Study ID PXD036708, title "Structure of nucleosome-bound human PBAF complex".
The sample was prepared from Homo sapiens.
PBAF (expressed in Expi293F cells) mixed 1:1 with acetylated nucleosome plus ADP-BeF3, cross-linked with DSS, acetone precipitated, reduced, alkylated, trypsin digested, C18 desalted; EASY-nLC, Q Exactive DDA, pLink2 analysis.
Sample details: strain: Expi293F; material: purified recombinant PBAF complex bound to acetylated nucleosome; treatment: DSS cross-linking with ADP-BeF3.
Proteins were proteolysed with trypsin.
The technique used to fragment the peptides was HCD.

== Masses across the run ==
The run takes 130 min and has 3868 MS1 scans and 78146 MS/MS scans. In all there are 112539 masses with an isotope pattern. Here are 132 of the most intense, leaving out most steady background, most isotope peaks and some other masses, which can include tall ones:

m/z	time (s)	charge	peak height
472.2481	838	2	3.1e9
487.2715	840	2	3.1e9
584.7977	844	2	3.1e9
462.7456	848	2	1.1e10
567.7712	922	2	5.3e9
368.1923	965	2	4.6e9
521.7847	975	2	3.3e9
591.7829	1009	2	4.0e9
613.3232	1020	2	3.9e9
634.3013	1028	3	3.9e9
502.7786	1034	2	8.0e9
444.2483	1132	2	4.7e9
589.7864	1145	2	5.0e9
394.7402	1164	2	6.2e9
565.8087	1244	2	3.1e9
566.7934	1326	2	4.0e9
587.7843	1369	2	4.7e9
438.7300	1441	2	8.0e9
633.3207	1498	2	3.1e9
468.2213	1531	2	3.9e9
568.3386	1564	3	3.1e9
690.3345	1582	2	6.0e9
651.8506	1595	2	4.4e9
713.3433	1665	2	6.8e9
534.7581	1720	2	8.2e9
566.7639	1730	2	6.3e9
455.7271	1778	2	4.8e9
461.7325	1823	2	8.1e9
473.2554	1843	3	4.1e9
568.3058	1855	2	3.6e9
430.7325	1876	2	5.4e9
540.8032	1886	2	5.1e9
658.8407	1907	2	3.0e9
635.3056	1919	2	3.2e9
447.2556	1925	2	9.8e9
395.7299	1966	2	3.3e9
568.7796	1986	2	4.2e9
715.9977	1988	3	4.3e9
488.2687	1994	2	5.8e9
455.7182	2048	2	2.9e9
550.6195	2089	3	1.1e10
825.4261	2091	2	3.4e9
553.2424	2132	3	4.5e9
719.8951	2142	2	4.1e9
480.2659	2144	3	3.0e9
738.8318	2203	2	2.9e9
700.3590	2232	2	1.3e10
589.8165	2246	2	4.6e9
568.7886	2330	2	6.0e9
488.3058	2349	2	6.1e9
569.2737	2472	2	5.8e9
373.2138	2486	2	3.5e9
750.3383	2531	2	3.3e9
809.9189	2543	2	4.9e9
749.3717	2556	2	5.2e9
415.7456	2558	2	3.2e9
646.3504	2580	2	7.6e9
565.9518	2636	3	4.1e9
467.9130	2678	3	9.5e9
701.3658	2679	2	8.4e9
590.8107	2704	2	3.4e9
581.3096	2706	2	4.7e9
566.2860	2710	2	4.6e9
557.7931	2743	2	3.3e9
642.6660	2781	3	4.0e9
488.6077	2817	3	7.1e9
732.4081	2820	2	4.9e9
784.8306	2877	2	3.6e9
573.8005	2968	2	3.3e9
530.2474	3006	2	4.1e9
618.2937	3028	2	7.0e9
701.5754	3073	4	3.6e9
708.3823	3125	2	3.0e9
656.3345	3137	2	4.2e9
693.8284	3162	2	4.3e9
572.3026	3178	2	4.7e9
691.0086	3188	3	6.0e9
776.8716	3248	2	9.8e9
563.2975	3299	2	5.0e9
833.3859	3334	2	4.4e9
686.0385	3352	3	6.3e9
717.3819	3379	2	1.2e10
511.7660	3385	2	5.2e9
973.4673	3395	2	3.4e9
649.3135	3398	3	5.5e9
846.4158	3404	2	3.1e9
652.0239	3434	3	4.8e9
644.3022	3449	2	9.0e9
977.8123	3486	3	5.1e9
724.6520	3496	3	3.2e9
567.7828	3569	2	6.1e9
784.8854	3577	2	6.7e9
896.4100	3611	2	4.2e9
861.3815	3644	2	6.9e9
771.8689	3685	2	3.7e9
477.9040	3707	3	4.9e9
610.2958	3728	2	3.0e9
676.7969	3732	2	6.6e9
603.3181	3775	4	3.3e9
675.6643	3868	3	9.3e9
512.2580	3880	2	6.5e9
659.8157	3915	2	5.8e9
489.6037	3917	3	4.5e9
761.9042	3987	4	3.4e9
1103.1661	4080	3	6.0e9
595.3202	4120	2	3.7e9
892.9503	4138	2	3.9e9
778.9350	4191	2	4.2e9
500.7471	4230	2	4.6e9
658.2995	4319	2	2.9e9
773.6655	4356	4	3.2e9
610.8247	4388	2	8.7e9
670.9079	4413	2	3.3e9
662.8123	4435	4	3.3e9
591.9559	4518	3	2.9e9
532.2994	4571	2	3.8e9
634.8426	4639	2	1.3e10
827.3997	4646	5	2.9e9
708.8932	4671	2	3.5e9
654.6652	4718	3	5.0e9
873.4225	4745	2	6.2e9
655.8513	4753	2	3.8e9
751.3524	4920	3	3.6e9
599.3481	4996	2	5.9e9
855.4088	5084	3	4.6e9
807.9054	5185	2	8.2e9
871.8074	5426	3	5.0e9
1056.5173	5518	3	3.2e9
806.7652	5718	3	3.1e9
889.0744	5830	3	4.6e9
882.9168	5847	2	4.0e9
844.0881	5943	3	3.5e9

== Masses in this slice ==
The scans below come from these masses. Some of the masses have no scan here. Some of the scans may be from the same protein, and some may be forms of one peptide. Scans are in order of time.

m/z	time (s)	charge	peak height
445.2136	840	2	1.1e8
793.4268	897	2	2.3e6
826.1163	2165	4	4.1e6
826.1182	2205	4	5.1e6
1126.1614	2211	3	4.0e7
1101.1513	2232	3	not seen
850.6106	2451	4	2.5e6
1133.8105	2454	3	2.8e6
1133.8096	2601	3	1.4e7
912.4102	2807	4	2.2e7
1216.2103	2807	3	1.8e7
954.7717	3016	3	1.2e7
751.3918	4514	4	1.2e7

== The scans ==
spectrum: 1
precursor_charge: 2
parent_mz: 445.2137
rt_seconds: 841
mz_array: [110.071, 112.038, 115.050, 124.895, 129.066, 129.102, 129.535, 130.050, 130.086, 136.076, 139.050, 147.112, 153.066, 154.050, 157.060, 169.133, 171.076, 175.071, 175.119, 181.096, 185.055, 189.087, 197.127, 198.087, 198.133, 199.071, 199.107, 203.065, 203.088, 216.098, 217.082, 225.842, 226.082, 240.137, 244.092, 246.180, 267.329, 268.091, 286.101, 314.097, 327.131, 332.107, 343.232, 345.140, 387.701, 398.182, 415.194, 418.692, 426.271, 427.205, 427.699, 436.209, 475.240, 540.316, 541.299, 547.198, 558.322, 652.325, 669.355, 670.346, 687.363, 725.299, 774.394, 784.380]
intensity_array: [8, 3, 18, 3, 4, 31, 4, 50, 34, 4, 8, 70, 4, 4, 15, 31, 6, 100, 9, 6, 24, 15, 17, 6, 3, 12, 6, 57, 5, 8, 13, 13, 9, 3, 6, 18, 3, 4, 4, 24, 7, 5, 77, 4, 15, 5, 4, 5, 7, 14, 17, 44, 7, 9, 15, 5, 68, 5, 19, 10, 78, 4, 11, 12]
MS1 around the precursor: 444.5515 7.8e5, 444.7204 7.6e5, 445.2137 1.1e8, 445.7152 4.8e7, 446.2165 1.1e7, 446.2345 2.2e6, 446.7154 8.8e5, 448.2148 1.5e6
Labelled peaks:
129.102,y1-H2O
130.086,y1-NH3
147.112,y1
169.133,internal PV-CO
175.071,a2
181.096,internal TP-H2O
185.055,b2-H2O
189.087,internal SE-CO
197.127,internal PV
198.087,internal NT-H2O
199.071,internal SE-H2O
199.107,internal TP
203.065,b2
216.098,internal NT
217.082,internal SE
226.082,internal EN-H2O
244.092,internal EN
246.180,y2
314.097,b3-H2O
332.107,b3
343.232,y3
345.140,internal ENT
387.701,y7^2
426.271,y4-H2O
436.209,parent-H2O^2
540.316,y5-H2O
541.299,y5-NH3
547.198,b5
558.322,y5
669.355,y6-H2O
687.363,y6
774.394,y7
Putative IDs:
1) DSENTPVK	99%

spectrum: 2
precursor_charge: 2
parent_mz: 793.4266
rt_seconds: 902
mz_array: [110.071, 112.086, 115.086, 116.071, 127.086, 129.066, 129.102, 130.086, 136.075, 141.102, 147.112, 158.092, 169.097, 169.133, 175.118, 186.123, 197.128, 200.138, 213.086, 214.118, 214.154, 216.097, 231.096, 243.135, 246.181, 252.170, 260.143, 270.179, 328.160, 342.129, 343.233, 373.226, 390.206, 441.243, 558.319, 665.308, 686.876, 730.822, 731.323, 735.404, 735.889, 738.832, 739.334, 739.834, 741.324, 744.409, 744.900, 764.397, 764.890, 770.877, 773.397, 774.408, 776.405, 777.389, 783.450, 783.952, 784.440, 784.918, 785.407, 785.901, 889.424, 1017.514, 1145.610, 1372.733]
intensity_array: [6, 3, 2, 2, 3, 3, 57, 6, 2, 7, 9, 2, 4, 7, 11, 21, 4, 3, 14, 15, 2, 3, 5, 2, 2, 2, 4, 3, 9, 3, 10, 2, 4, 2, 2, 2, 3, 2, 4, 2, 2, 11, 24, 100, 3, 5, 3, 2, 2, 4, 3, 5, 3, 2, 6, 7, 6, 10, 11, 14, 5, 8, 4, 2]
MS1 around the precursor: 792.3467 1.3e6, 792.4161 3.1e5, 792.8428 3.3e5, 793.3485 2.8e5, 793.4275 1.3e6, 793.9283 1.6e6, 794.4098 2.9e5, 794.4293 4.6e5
Compared with scan 1, this peptide measures about 696.43 Da heavier. Recurring here: that scan's y1, y2, y3 and y5.
Labelled peaks:
129.102,y1-H2O
130.086,y1-NH3
147.112,y1
186.123,a2
214.118,b2
246.181,y2
328.160,b3
343.233,y3
441.243,b4
558.319,y5
686.876,y12^2
784.918,parent-NH3^2
889.424,y8
1017.514,y9
1145.610,y10
1372.733,y12
Putative IDs:
1) NVNLKKDSENTPVK	99%

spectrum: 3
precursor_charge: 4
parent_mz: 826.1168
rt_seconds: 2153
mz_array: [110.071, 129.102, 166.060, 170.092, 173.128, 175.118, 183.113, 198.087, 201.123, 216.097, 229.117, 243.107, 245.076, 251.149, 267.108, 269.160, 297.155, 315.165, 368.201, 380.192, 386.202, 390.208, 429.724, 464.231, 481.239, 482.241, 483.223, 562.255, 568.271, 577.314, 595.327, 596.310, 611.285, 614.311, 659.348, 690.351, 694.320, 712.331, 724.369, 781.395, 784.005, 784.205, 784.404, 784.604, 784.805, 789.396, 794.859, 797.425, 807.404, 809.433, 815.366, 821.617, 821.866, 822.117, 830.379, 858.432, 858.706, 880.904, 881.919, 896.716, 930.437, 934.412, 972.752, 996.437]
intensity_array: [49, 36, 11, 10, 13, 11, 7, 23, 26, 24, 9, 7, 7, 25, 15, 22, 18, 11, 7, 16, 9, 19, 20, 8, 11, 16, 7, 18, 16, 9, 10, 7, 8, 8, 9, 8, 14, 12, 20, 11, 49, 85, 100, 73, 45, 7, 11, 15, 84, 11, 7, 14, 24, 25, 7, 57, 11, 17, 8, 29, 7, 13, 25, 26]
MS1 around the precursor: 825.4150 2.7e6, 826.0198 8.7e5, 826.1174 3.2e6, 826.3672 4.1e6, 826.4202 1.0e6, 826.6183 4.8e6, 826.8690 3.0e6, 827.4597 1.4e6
Labelled peaks:
175.118,y1
198.087,b3-H2O
216.097,b3
297.155,b4-H2O
315.165,b4
386.202,b5
390.208,y3
429.724,y8^2
483.223,b6-H2O
562.255,y5
614.311,b7
690.351,y6
794.859,y15^2
815.366,y23^3
821.617,parent-H2O^4
821.866,parent-NH3^4
822.117,parent-NH3^4 M+1
830.379,y16^2
858.432,y8
880.904,y17^2
896.716,y25^3
930.437,y18^2
934.412,y26^3
972.752,y27^3
996.437,y28^3
Putative IDs:
1) GGTVADLDEQD[-18.0106]EETVTAGGKEDEDPAKGDQSR	10%
2) GGTVADLD[-18.0106]EQDEETVTAGGKEDEDPAKGDQSR	10%
3) GGTVADLDEQDEET[-18.0106]VTAGGKEDEDPAKGDQSR	5%
Localization is not certain.

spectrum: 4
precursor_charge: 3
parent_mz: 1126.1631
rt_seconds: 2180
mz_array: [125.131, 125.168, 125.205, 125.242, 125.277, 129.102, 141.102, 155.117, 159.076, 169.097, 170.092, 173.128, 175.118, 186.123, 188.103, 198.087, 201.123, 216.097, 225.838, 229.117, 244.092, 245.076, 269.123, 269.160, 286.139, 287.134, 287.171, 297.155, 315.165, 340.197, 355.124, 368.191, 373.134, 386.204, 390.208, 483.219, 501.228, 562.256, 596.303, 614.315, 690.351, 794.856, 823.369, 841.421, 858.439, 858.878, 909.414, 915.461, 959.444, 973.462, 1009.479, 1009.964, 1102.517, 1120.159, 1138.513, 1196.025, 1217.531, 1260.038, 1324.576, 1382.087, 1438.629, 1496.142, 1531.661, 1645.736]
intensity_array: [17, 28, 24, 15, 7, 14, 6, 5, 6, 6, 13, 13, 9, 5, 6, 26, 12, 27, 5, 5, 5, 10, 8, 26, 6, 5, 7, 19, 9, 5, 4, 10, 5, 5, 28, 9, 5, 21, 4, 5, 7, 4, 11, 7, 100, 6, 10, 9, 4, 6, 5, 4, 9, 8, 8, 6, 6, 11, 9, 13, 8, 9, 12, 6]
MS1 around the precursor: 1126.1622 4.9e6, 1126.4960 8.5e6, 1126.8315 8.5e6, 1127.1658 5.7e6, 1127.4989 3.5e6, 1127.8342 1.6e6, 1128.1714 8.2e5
Labelled peaks:
141.102,internal PA-CO
159.076,internal GT
169.097,internal PA
173.128,internal TV-CO
175.118,y1
186.123,internal KG
188.103,a3
198.087,b3-H2O
201.123,internal TV
216.097,b3
229.117,internal DL
244.092,internal QD
245.076,internal DE
286.139,internal VAD
287.134,internal TAGG
287.171,a4
297.155,b4-H2O
315.165,b4
355.124,internal DEQ-H2O
368.191,b5-H2O
373.134,internal DEQ
386.204,b5
390.208,y3
483.219,b6-H2O
501.228,b6
562.256,y5
596.303,b7-H2O
614.315,b7
690.351,y6
794.856,y14^2
823.369,y15^2
858.439,y8
909.414,y17^2
973.462,y9
1009.479,y19^2
1102.517,y10
1120.159,parent-H2O^3
1138.513,y21^2
1196.025,y22^2
1217.531,y11
1324.576,y24^2
1382.087,y25^2
1438.629,y26^2
1496.142,y27^2
1531.661,y28^2
1645.736,y15
Putative IDs:
1) GGTVADLDEQDEETVTAGGK[+57.0215]EDEDPAKGDQSR	55%
2) GGTVADLDEQDEETVTAGGKE[+57.0215]DEDPAKGDQSR	20%
Localization is not certain.

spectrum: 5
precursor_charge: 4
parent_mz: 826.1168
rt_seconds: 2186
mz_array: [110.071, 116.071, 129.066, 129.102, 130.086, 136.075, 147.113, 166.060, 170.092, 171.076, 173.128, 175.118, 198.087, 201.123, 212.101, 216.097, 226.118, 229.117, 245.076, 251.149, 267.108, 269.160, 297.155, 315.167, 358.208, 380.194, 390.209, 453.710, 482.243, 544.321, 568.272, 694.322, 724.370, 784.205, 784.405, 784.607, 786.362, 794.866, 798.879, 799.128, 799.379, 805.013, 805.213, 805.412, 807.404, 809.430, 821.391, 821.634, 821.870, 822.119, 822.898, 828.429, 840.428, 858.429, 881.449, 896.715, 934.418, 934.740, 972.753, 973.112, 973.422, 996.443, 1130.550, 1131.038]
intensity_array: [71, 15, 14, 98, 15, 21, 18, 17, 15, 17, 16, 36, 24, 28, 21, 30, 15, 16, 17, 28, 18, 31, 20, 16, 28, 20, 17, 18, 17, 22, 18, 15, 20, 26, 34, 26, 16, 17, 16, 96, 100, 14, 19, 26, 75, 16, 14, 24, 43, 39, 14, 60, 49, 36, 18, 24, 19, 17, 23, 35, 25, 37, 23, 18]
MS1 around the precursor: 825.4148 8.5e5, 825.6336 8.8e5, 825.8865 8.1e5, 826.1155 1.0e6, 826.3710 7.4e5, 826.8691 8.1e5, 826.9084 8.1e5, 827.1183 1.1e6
Labelled peaks: none made
Putative IDs: no reliable match

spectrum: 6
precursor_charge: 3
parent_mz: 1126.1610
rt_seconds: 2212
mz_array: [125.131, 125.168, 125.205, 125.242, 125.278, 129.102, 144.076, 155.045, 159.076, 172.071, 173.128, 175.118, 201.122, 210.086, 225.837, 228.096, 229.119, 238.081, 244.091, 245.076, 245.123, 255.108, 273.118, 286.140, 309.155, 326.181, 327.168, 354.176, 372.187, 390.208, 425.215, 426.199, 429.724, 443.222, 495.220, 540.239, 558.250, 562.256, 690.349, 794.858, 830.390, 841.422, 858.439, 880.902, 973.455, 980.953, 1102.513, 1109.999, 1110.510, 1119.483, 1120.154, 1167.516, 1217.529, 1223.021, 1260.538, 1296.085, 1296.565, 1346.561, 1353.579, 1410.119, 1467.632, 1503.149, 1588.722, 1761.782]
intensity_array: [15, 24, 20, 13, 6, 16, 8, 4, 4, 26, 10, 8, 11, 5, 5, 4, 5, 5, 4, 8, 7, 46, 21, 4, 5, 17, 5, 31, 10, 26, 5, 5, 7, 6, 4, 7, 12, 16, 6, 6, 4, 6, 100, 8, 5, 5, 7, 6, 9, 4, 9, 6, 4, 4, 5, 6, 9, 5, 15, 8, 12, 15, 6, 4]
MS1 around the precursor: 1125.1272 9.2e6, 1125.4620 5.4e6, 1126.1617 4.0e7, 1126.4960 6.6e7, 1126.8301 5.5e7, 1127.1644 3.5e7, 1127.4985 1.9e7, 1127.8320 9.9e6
Labelled peaks:
144.076,a2
159.076,internal GT
172.071,b2
173.128,internal TV-CO
175.118,y1
201.122,internal TV
229.119,internal DL
244.091,internal QD
245.076,internal DE
245.123,a3
255.108,b3-H2O
273.118,b3
286.140,internal VAD
354.176,b4-H2O
372.187,b4
390.208,y3
425.215,b5-H2O
429.724,y8^2
443.222,b5
540.239,b6-H2O
558.250,b6
562.256,y5
690.349,y6
794.858,y15^2
841.422,y8-NH3
858.439,y8
880.902,y17^2
973.455,y9
980.953,y19^2
1102.513,y10
1109.999,y21^2
1110.510,y21^2 M+1
1120.154,parent-H2O^3
1167.516,y22^2
1217.529,y11
1223.021,y23-NH3^2
1353.579,y25^2
1410.119,y26^2
1467.632,y27^2
1503.149,y28^2
1588.722,y15
Putative IDs:
1) [+57.0215]-GGTVADLDEQDEETVTAGGKEDEDPAKGDQSR	70%

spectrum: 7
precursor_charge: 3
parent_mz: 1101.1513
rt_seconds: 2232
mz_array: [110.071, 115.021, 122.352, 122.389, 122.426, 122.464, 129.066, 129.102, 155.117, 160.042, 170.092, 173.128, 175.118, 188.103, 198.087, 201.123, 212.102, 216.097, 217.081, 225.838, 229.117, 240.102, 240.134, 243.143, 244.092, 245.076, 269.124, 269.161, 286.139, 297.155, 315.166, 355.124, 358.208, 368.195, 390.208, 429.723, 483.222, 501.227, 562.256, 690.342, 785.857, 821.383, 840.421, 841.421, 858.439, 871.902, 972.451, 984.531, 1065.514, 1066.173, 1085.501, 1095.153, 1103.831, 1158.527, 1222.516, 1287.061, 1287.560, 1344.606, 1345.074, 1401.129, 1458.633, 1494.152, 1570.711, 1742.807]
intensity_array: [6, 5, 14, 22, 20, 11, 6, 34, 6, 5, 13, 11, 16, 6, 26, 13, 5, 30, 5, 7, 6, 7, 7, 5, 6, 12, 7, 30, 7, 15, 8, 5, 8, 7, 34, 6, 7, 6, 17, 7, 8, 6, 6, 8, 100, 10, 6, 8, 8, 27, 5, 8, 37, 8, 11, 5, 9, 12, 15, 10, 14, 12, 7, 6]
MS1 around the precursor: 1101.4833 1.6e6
Labelled peaks:
129.066,internal AG
173.128,internal TV-CO
175.118,y1
188.103,a3
198.087,b3-H2O
201.123,internal TV
216.097,b3
217.081,internal DE-CO
229.117,internal DL
243.143,internal GGK
244.092,internal QD
245.076,internal DE
286.139,internal VAD
297.155,b4-H2O
315.166,b4
368.195,b5-H2O
390.208,y3
429.723,y8^2
483.222,b6-H2O
501.227,b6
562.256,y5
690.342,y6
785.857,y15^2
821.383,y16^2
840.421,y8-H2O
841.421,y8-NH3
858.439,y8
871.902,y17^2
1095.153,parent-H2O^3
1158.527,y22^2
1222.516,b24^2
1287.061,y24^2
1287.560,y24^2 M+1
1401.129,y26^2
1458.633,y27^2
1494.152,y28^2
1570.711,y15
1742.807,y17
Putative IDs:
1) GGTVADLDEQDEETVTAGGKED[-18.0106]EDPAKGDQSR	15%
2) GGTVADLDEQDEETVTAGGKEDED[-18.0106]PAKGDQSR	15%
3) GGTVADLDEQDEETVTAGGKE[-18.0106]DEDPAKGDQSR	5%
4) GGTVADLDEQDEETVTAGGKEDE[-18.0106]DPAKGDQSR	5%
Localization is not certain.

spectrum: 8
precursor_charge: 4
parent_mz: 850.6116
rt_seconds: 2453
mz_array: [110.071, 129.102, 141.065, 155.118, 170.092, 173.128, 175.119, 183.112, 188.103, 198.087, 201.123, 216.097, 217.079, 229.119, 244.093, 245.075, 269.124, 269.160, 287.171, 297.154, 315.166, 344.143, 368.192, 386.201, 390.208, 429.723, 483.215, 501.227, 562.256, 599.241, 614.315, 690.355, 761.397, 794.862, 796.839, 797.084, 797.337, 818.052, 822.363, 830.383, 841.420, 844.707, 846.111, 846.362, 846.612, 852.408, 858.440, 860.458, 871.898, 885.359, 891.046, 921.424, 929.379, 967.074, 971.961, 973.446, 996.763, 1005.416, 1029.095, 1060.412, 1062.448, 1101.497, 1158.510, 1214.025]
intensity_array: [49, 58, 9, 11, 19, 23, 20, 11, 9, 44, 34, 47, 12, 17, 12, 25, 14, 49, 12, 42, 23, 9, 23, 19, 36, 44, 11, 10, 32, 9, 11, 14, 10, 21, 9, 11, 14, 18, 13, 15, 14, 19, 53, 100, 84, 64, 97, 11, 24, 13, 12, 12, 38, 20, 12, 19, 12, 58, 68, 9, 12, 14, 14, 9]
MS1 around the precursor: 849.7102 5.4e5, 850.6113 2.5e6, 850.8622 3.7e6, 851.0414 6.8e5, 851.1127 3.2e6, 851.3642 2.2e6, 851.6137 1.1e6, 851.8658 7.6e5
Labelled peaks:
173.128,internal TV-CO
175.119,y1
183.112,internal TV-H2O
188.103,a3
198.087,b3-H2O
201.123,internal TV
216.097,b3
229.119,internal DL
244.093,internal QD
245.075,internal DE
287.171,a4
297.154,b4-H2O
315.166,b4
344.143,internal DLD
368.192,b5-H2O
386.201,b5
390.208,y3
429.723,y8^2
483.215,b6-H2O
501.227,b6
562.256,y5
614.315,b7
690.355,y6
761.397,y7
794.862,y15^2
796.839,y29^4
797.084,y29^4 M+1
797.337,y29^4 M+2
830.383,y16^2
841.420,y8-NH3
846.111,parent-H2O^4
846.362,parent-NH3^4
846.612,parent-NH3^4 M+1
858.440,y8
871.898,y17-H3PO4^2
891.046,y24^3
921.424,y18-H3PO4^2
929.379,y25^3
967.074,y26^3
971.961,y19-H3PO4^2
1005.416,y27^3
1029.095,y28^3
1158.510,y22-H3PO4^2
Putative IDs:
1) GGTVADLDEQDEETVT[+79.9663]AGGKEDEDPAKGDQSR	98%

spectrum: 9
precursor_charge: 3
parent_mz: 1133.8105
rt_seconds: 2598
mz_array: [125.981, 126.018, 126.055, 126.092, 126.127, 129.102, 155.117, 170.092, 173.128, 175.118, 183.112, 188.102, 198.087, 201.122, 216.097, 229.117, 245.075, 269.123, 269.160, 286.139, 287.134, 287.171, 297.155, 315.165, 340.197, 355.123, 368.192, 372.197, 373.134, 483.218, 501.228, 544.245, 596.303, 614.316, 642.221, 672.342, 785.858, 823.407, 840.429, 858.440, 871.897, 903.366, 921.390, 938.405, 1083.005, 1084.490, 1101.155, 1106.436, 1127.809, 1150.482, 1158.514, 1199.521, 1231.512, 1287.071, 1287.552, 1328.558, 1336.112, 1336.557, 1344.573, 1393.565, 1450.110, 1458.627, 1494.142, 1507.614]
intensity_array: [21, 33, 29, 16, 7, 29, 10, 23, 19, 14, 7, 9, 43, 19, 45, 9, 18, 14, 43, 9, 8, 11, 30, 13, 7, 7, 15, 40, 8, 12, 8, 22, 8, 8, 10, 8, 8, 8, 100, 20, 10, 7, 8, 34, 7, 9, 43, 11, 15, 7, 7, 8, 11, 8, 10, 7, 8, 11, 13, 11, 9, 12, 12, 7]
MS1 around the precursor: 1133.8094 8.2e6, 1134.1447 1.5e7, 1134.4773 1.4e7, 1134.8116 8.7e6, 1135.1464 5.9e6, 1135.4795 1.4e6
Same neutral mass as scan 8, at another charge, but 2 min later. A modification may sit on another residue here, which would move the fragments between the two sites. Recurring here: scan 8's b3, b4, b6, b7 and y1.
Labelled peaks:
173.128,internal TV-CO
175.118,y1
183.112,internal TV-H2O
188.102,a3
198.087,b3-H2O
201.122,internal TV
216.097,b3
229.117,internal DL
245.075,internal DE
286.139,internal VAD
287.134,internal TAGG
287.171,a4
297.155,b4-H2O
315.165,b4
355.123,internal DEQ-H2O
368.192,b5-H2O
372.197,y3-H3PO4
373.134,internal DEQ
483.218,b6-H2O
501.228,b6
544.245,y5-H3PO4
596.303,b7-H2O
614.316,b7
642.221,y5
672.342,y6-H3PO4
785.858,y15-H3PO4^2
840.429,y8-H3PO4
871.897,y17-H3PO4^2
938.405,y8
1084.490,y10-H3PO4
1101.155,parent-H3PO4^3
1127.809,parent-H2O^3
1158.514,y22-H3PO4^2
1199.521,y11-H3PO4
1231.512,b24^2
1287.071,y24-H3PO4^2
1328.558,y12-H3PO4
1344.573,y25-H3PO4^2
1393.565,y25^2
1450.110,y26^2
1458.627,y27-H3PO4^2
1494.142,y28-H3PO4^2
1507.614,y27^2
Putative IDs:
1) GGTVADLDEQDEETVTAGGKEDEDPAKGDQS[+79.9663]R	95%

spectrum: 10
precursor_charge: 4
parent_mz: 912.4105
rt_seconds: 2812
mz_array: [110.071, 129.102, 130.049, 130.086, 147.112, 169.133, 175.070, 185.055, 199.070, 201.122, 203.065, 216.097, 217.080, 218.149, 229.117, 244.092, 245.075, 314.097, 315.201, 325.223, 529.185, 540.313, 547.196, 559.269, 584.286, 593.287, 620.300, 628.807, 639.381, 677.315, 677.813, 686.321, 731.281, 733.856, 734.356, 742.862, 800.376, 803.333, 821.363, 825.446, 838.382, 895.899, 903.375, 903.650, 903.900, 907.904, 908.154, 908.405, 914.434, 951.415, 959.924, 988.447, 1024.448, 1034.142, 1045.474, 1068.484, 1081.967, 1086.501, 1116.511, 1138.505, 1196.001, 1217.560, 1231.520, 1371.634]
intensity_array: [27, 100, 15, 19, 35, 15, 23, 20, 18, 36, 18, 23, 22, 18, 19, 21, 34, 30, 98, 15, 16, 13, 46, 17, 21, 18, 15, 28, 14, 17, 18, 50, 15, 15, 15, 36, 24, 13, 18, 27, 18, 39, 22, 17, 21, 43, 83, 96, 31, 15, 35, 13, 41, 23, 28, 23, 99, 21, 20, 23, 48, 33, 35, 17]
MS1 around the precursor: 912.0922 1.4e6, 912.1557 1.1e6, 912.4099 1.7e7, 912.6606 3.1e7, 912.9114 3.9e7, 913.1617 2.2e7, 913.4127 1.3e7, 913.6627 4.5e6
Relative to scan 1, this peptide measures about 2757.20 Da heavier. The peaks in common include that scan's b2, b5 and y1.
Labelled peaks:
129.102,y1-H2O
130.086,y1-NH3
147.112,y1
175.070,a2
185.055,b2-H2O
199.070,internal SE-H2O
201.122,y2-NH3
203.065,b2
216.097,internal NT
217.080,internal SE
218.149,y2
229.117,internal DL
244.092,internal EN
245.075,internal DE
314.097,b3-H2O
315.201,y3
325.223,internal PVK
529.185,b5-H2O
540.313,internal PVKGGT
547.196,b5
559.269,y5
584.286,b12-H2O^2
593.287,b12^2
620.300,b13-NH3^2
628.807,b13^2
677.315,b14-H2O^2
677.813,b14-NH3^2
686.321,b14^2
733.856,b15-H2O^2
734.356,b15-NH3^2
742.862,b15^2
800.376,b16^2
803.333,y7
821.363,y23^3
838.382,y16^2
895.899,y17^2
907.904,parent-H2O^4
908.154,parent-NH3^4
908.405,parent-NH3^4 M+1
951.415,y18-NH3^2
959.924,y18^2
988.447,y9
1024.448,y19^2
1034.142,y30^3
1045.474,y10
1068.484,b11-H2O
1081.967,y20^2
1086.501,b11
1116.511,y11
1138.505,y21^2
1217.560,y12
1231.520,y23^2
1371.634,b14
Putative IDs:
1) DSENTPVKGGTVADLDEQDEETVTAGGKEDEDPAK	99%

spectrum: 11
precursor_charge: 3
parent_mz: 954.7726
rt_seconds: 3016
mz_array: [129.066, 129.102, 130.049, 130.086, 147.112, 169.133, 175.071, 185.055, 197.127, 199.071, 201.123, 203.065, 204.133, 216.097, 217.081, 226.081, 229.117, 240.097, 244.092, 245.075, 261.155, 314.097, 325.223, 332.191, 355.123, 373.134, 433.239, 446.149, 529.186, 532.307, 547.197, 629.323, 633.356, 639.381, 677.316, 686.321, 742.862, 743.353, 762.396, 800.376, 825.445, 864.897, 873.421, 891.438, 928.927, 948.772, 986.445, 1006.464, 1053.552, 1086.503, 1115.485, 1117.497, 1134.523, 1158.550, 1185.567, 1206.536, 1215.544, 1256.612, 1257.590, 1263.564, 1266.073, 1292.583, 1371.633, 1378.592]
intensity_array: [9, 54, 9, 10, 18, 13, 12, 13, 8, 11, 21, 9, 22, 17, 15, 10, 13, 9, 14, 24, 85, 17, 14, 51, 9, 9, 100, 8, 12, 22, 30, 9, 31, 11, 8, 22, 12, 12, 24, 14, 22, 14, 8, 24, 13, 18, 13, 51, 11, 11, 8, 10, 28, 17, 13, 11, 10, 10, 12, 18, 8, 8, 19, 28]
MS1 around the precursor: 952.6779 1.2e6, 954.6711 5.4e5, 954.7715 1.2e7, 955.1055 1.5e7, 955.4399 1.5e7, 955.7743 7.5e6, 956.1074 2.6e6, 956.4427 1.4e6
Against scan 10, the neutral mass is about 784.32 Da lighter. Shared peaks include scan 10's b2, b5, b11, b14, b14^2, b15^2, b16^2 and y1. Moved by the same mass: that scan's y9 to 204.133 (y2 here), y10 to 261.155 (y3 here), y11 to 332.191 (y4 here), y12 to 433.239 (y5 here).
Labelled peaks:
129.066,internal AG
129.102,y1-H2O
130.086,y1-NH3
147.112,y1
169.133,internal PV-CO
175.071,a2
185.055,b2-H2O
197.127,internal PV
199.071,internal SE-H2O
201.123,internal TV
203.065,b2
204.133,y2
216.097,internal NT
217.081,internal SE
226.081,internal EN-H2O
229.117,internal DL
244.092,internal EN
245.075,internal DE
261.155,y3
314.097,b3-H2O
325.223,internal PVK
332.191,y4
355.123,internal DEQ-H2O
373.134,internal DEQ
433.239,y5
446.149,b4
529.186,b5-H2O
532.307,y6
547.197,b5
633.356,y7
677.316,b14-H2O^2
686.321,b14^2
742.862,b15^2
762.396,y8
800.376,b16^2
864.897,b17^2
873.421,y9-H2O
891.438,y9
928.927,b18^2
948.772,parent-H2O^3
986.445,b19^2
1006.464,y10
1086.503,b11
1115.485,b21^2
1117.497,y11-NH3
1134.523,y11
1158.550,y23^2
1185.567,b12
1206.536,b23-H2O^2
1215.544,b23^2
1256.612,b13
1257.590,y25-NH3^2
1263.564,y12
1266.073,b24^2
1292.583,b25-H2O^2
1371.633,b14
1378.592,y13
Putative IDs:
1) DSENTPVKGGTVADLDEQDEETVTAGGK	99%

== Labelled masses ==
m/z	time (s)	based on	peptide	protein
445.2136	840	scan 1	DSENTPVK	SMARCC1
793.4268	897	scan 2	NVNLKKDSENTPVK	SMARCC1
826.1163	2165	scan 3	GGTVADLDEQD[-18.0106]EETVTAGGKEDEDPAKGDQSR (only a guess)	SMARCC1, if the peptide is right
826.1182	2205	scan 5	no label	-
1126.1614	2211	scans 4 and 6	[+57.0215]-GGTVADLDEQDEETVTAGGKEDEDPAKGDQSR (uncertain)	SMARCC1, if the peptide is right
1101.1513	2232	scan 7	GGTVADLDEQDEETVTAGGKED[-18.0106]EDPAKGDQSR (only a guess)	SMARCC1, if the peptide is right
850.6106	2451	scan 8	GGTVADLDEQDEETVT[+79.9663]AGGKEDEDPAKGDQSR	SMARCC1
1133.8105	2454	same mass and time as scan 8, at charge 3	GGTVADLDEQDEETVT[+79.9663]AGGKEDEDPAKGDQSR	SMARCC1
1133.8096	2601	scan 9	GGTVADLDEQDEETVTAGGKEDEDPAKGDQS[+79.9663]R	SMARCC1
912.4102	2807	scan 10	DSENTPVKGGTVADLDEQDEETVTAGGKEDEDPAK	SMARCC1
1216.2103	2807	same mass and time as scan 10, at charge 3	DSENTPVKGGTVADLDEQDEETVTAGGKEDEDPAK	SMARCC1
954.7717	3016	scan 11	DSENTPVKGGTVADLDEQDEETVTAGGK	SMARCC1
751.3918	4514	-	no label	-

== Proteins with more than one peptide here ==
- Scans 1, 2, 8, 9, 10 and 11: 5 peptides of SWI/SNF complex subunit SMARCC1 (SMARCC1, Q92922). These scans cover residues 388-433 of its 1105 residues. Scans 3, 4, 6 and 7 may belong here too.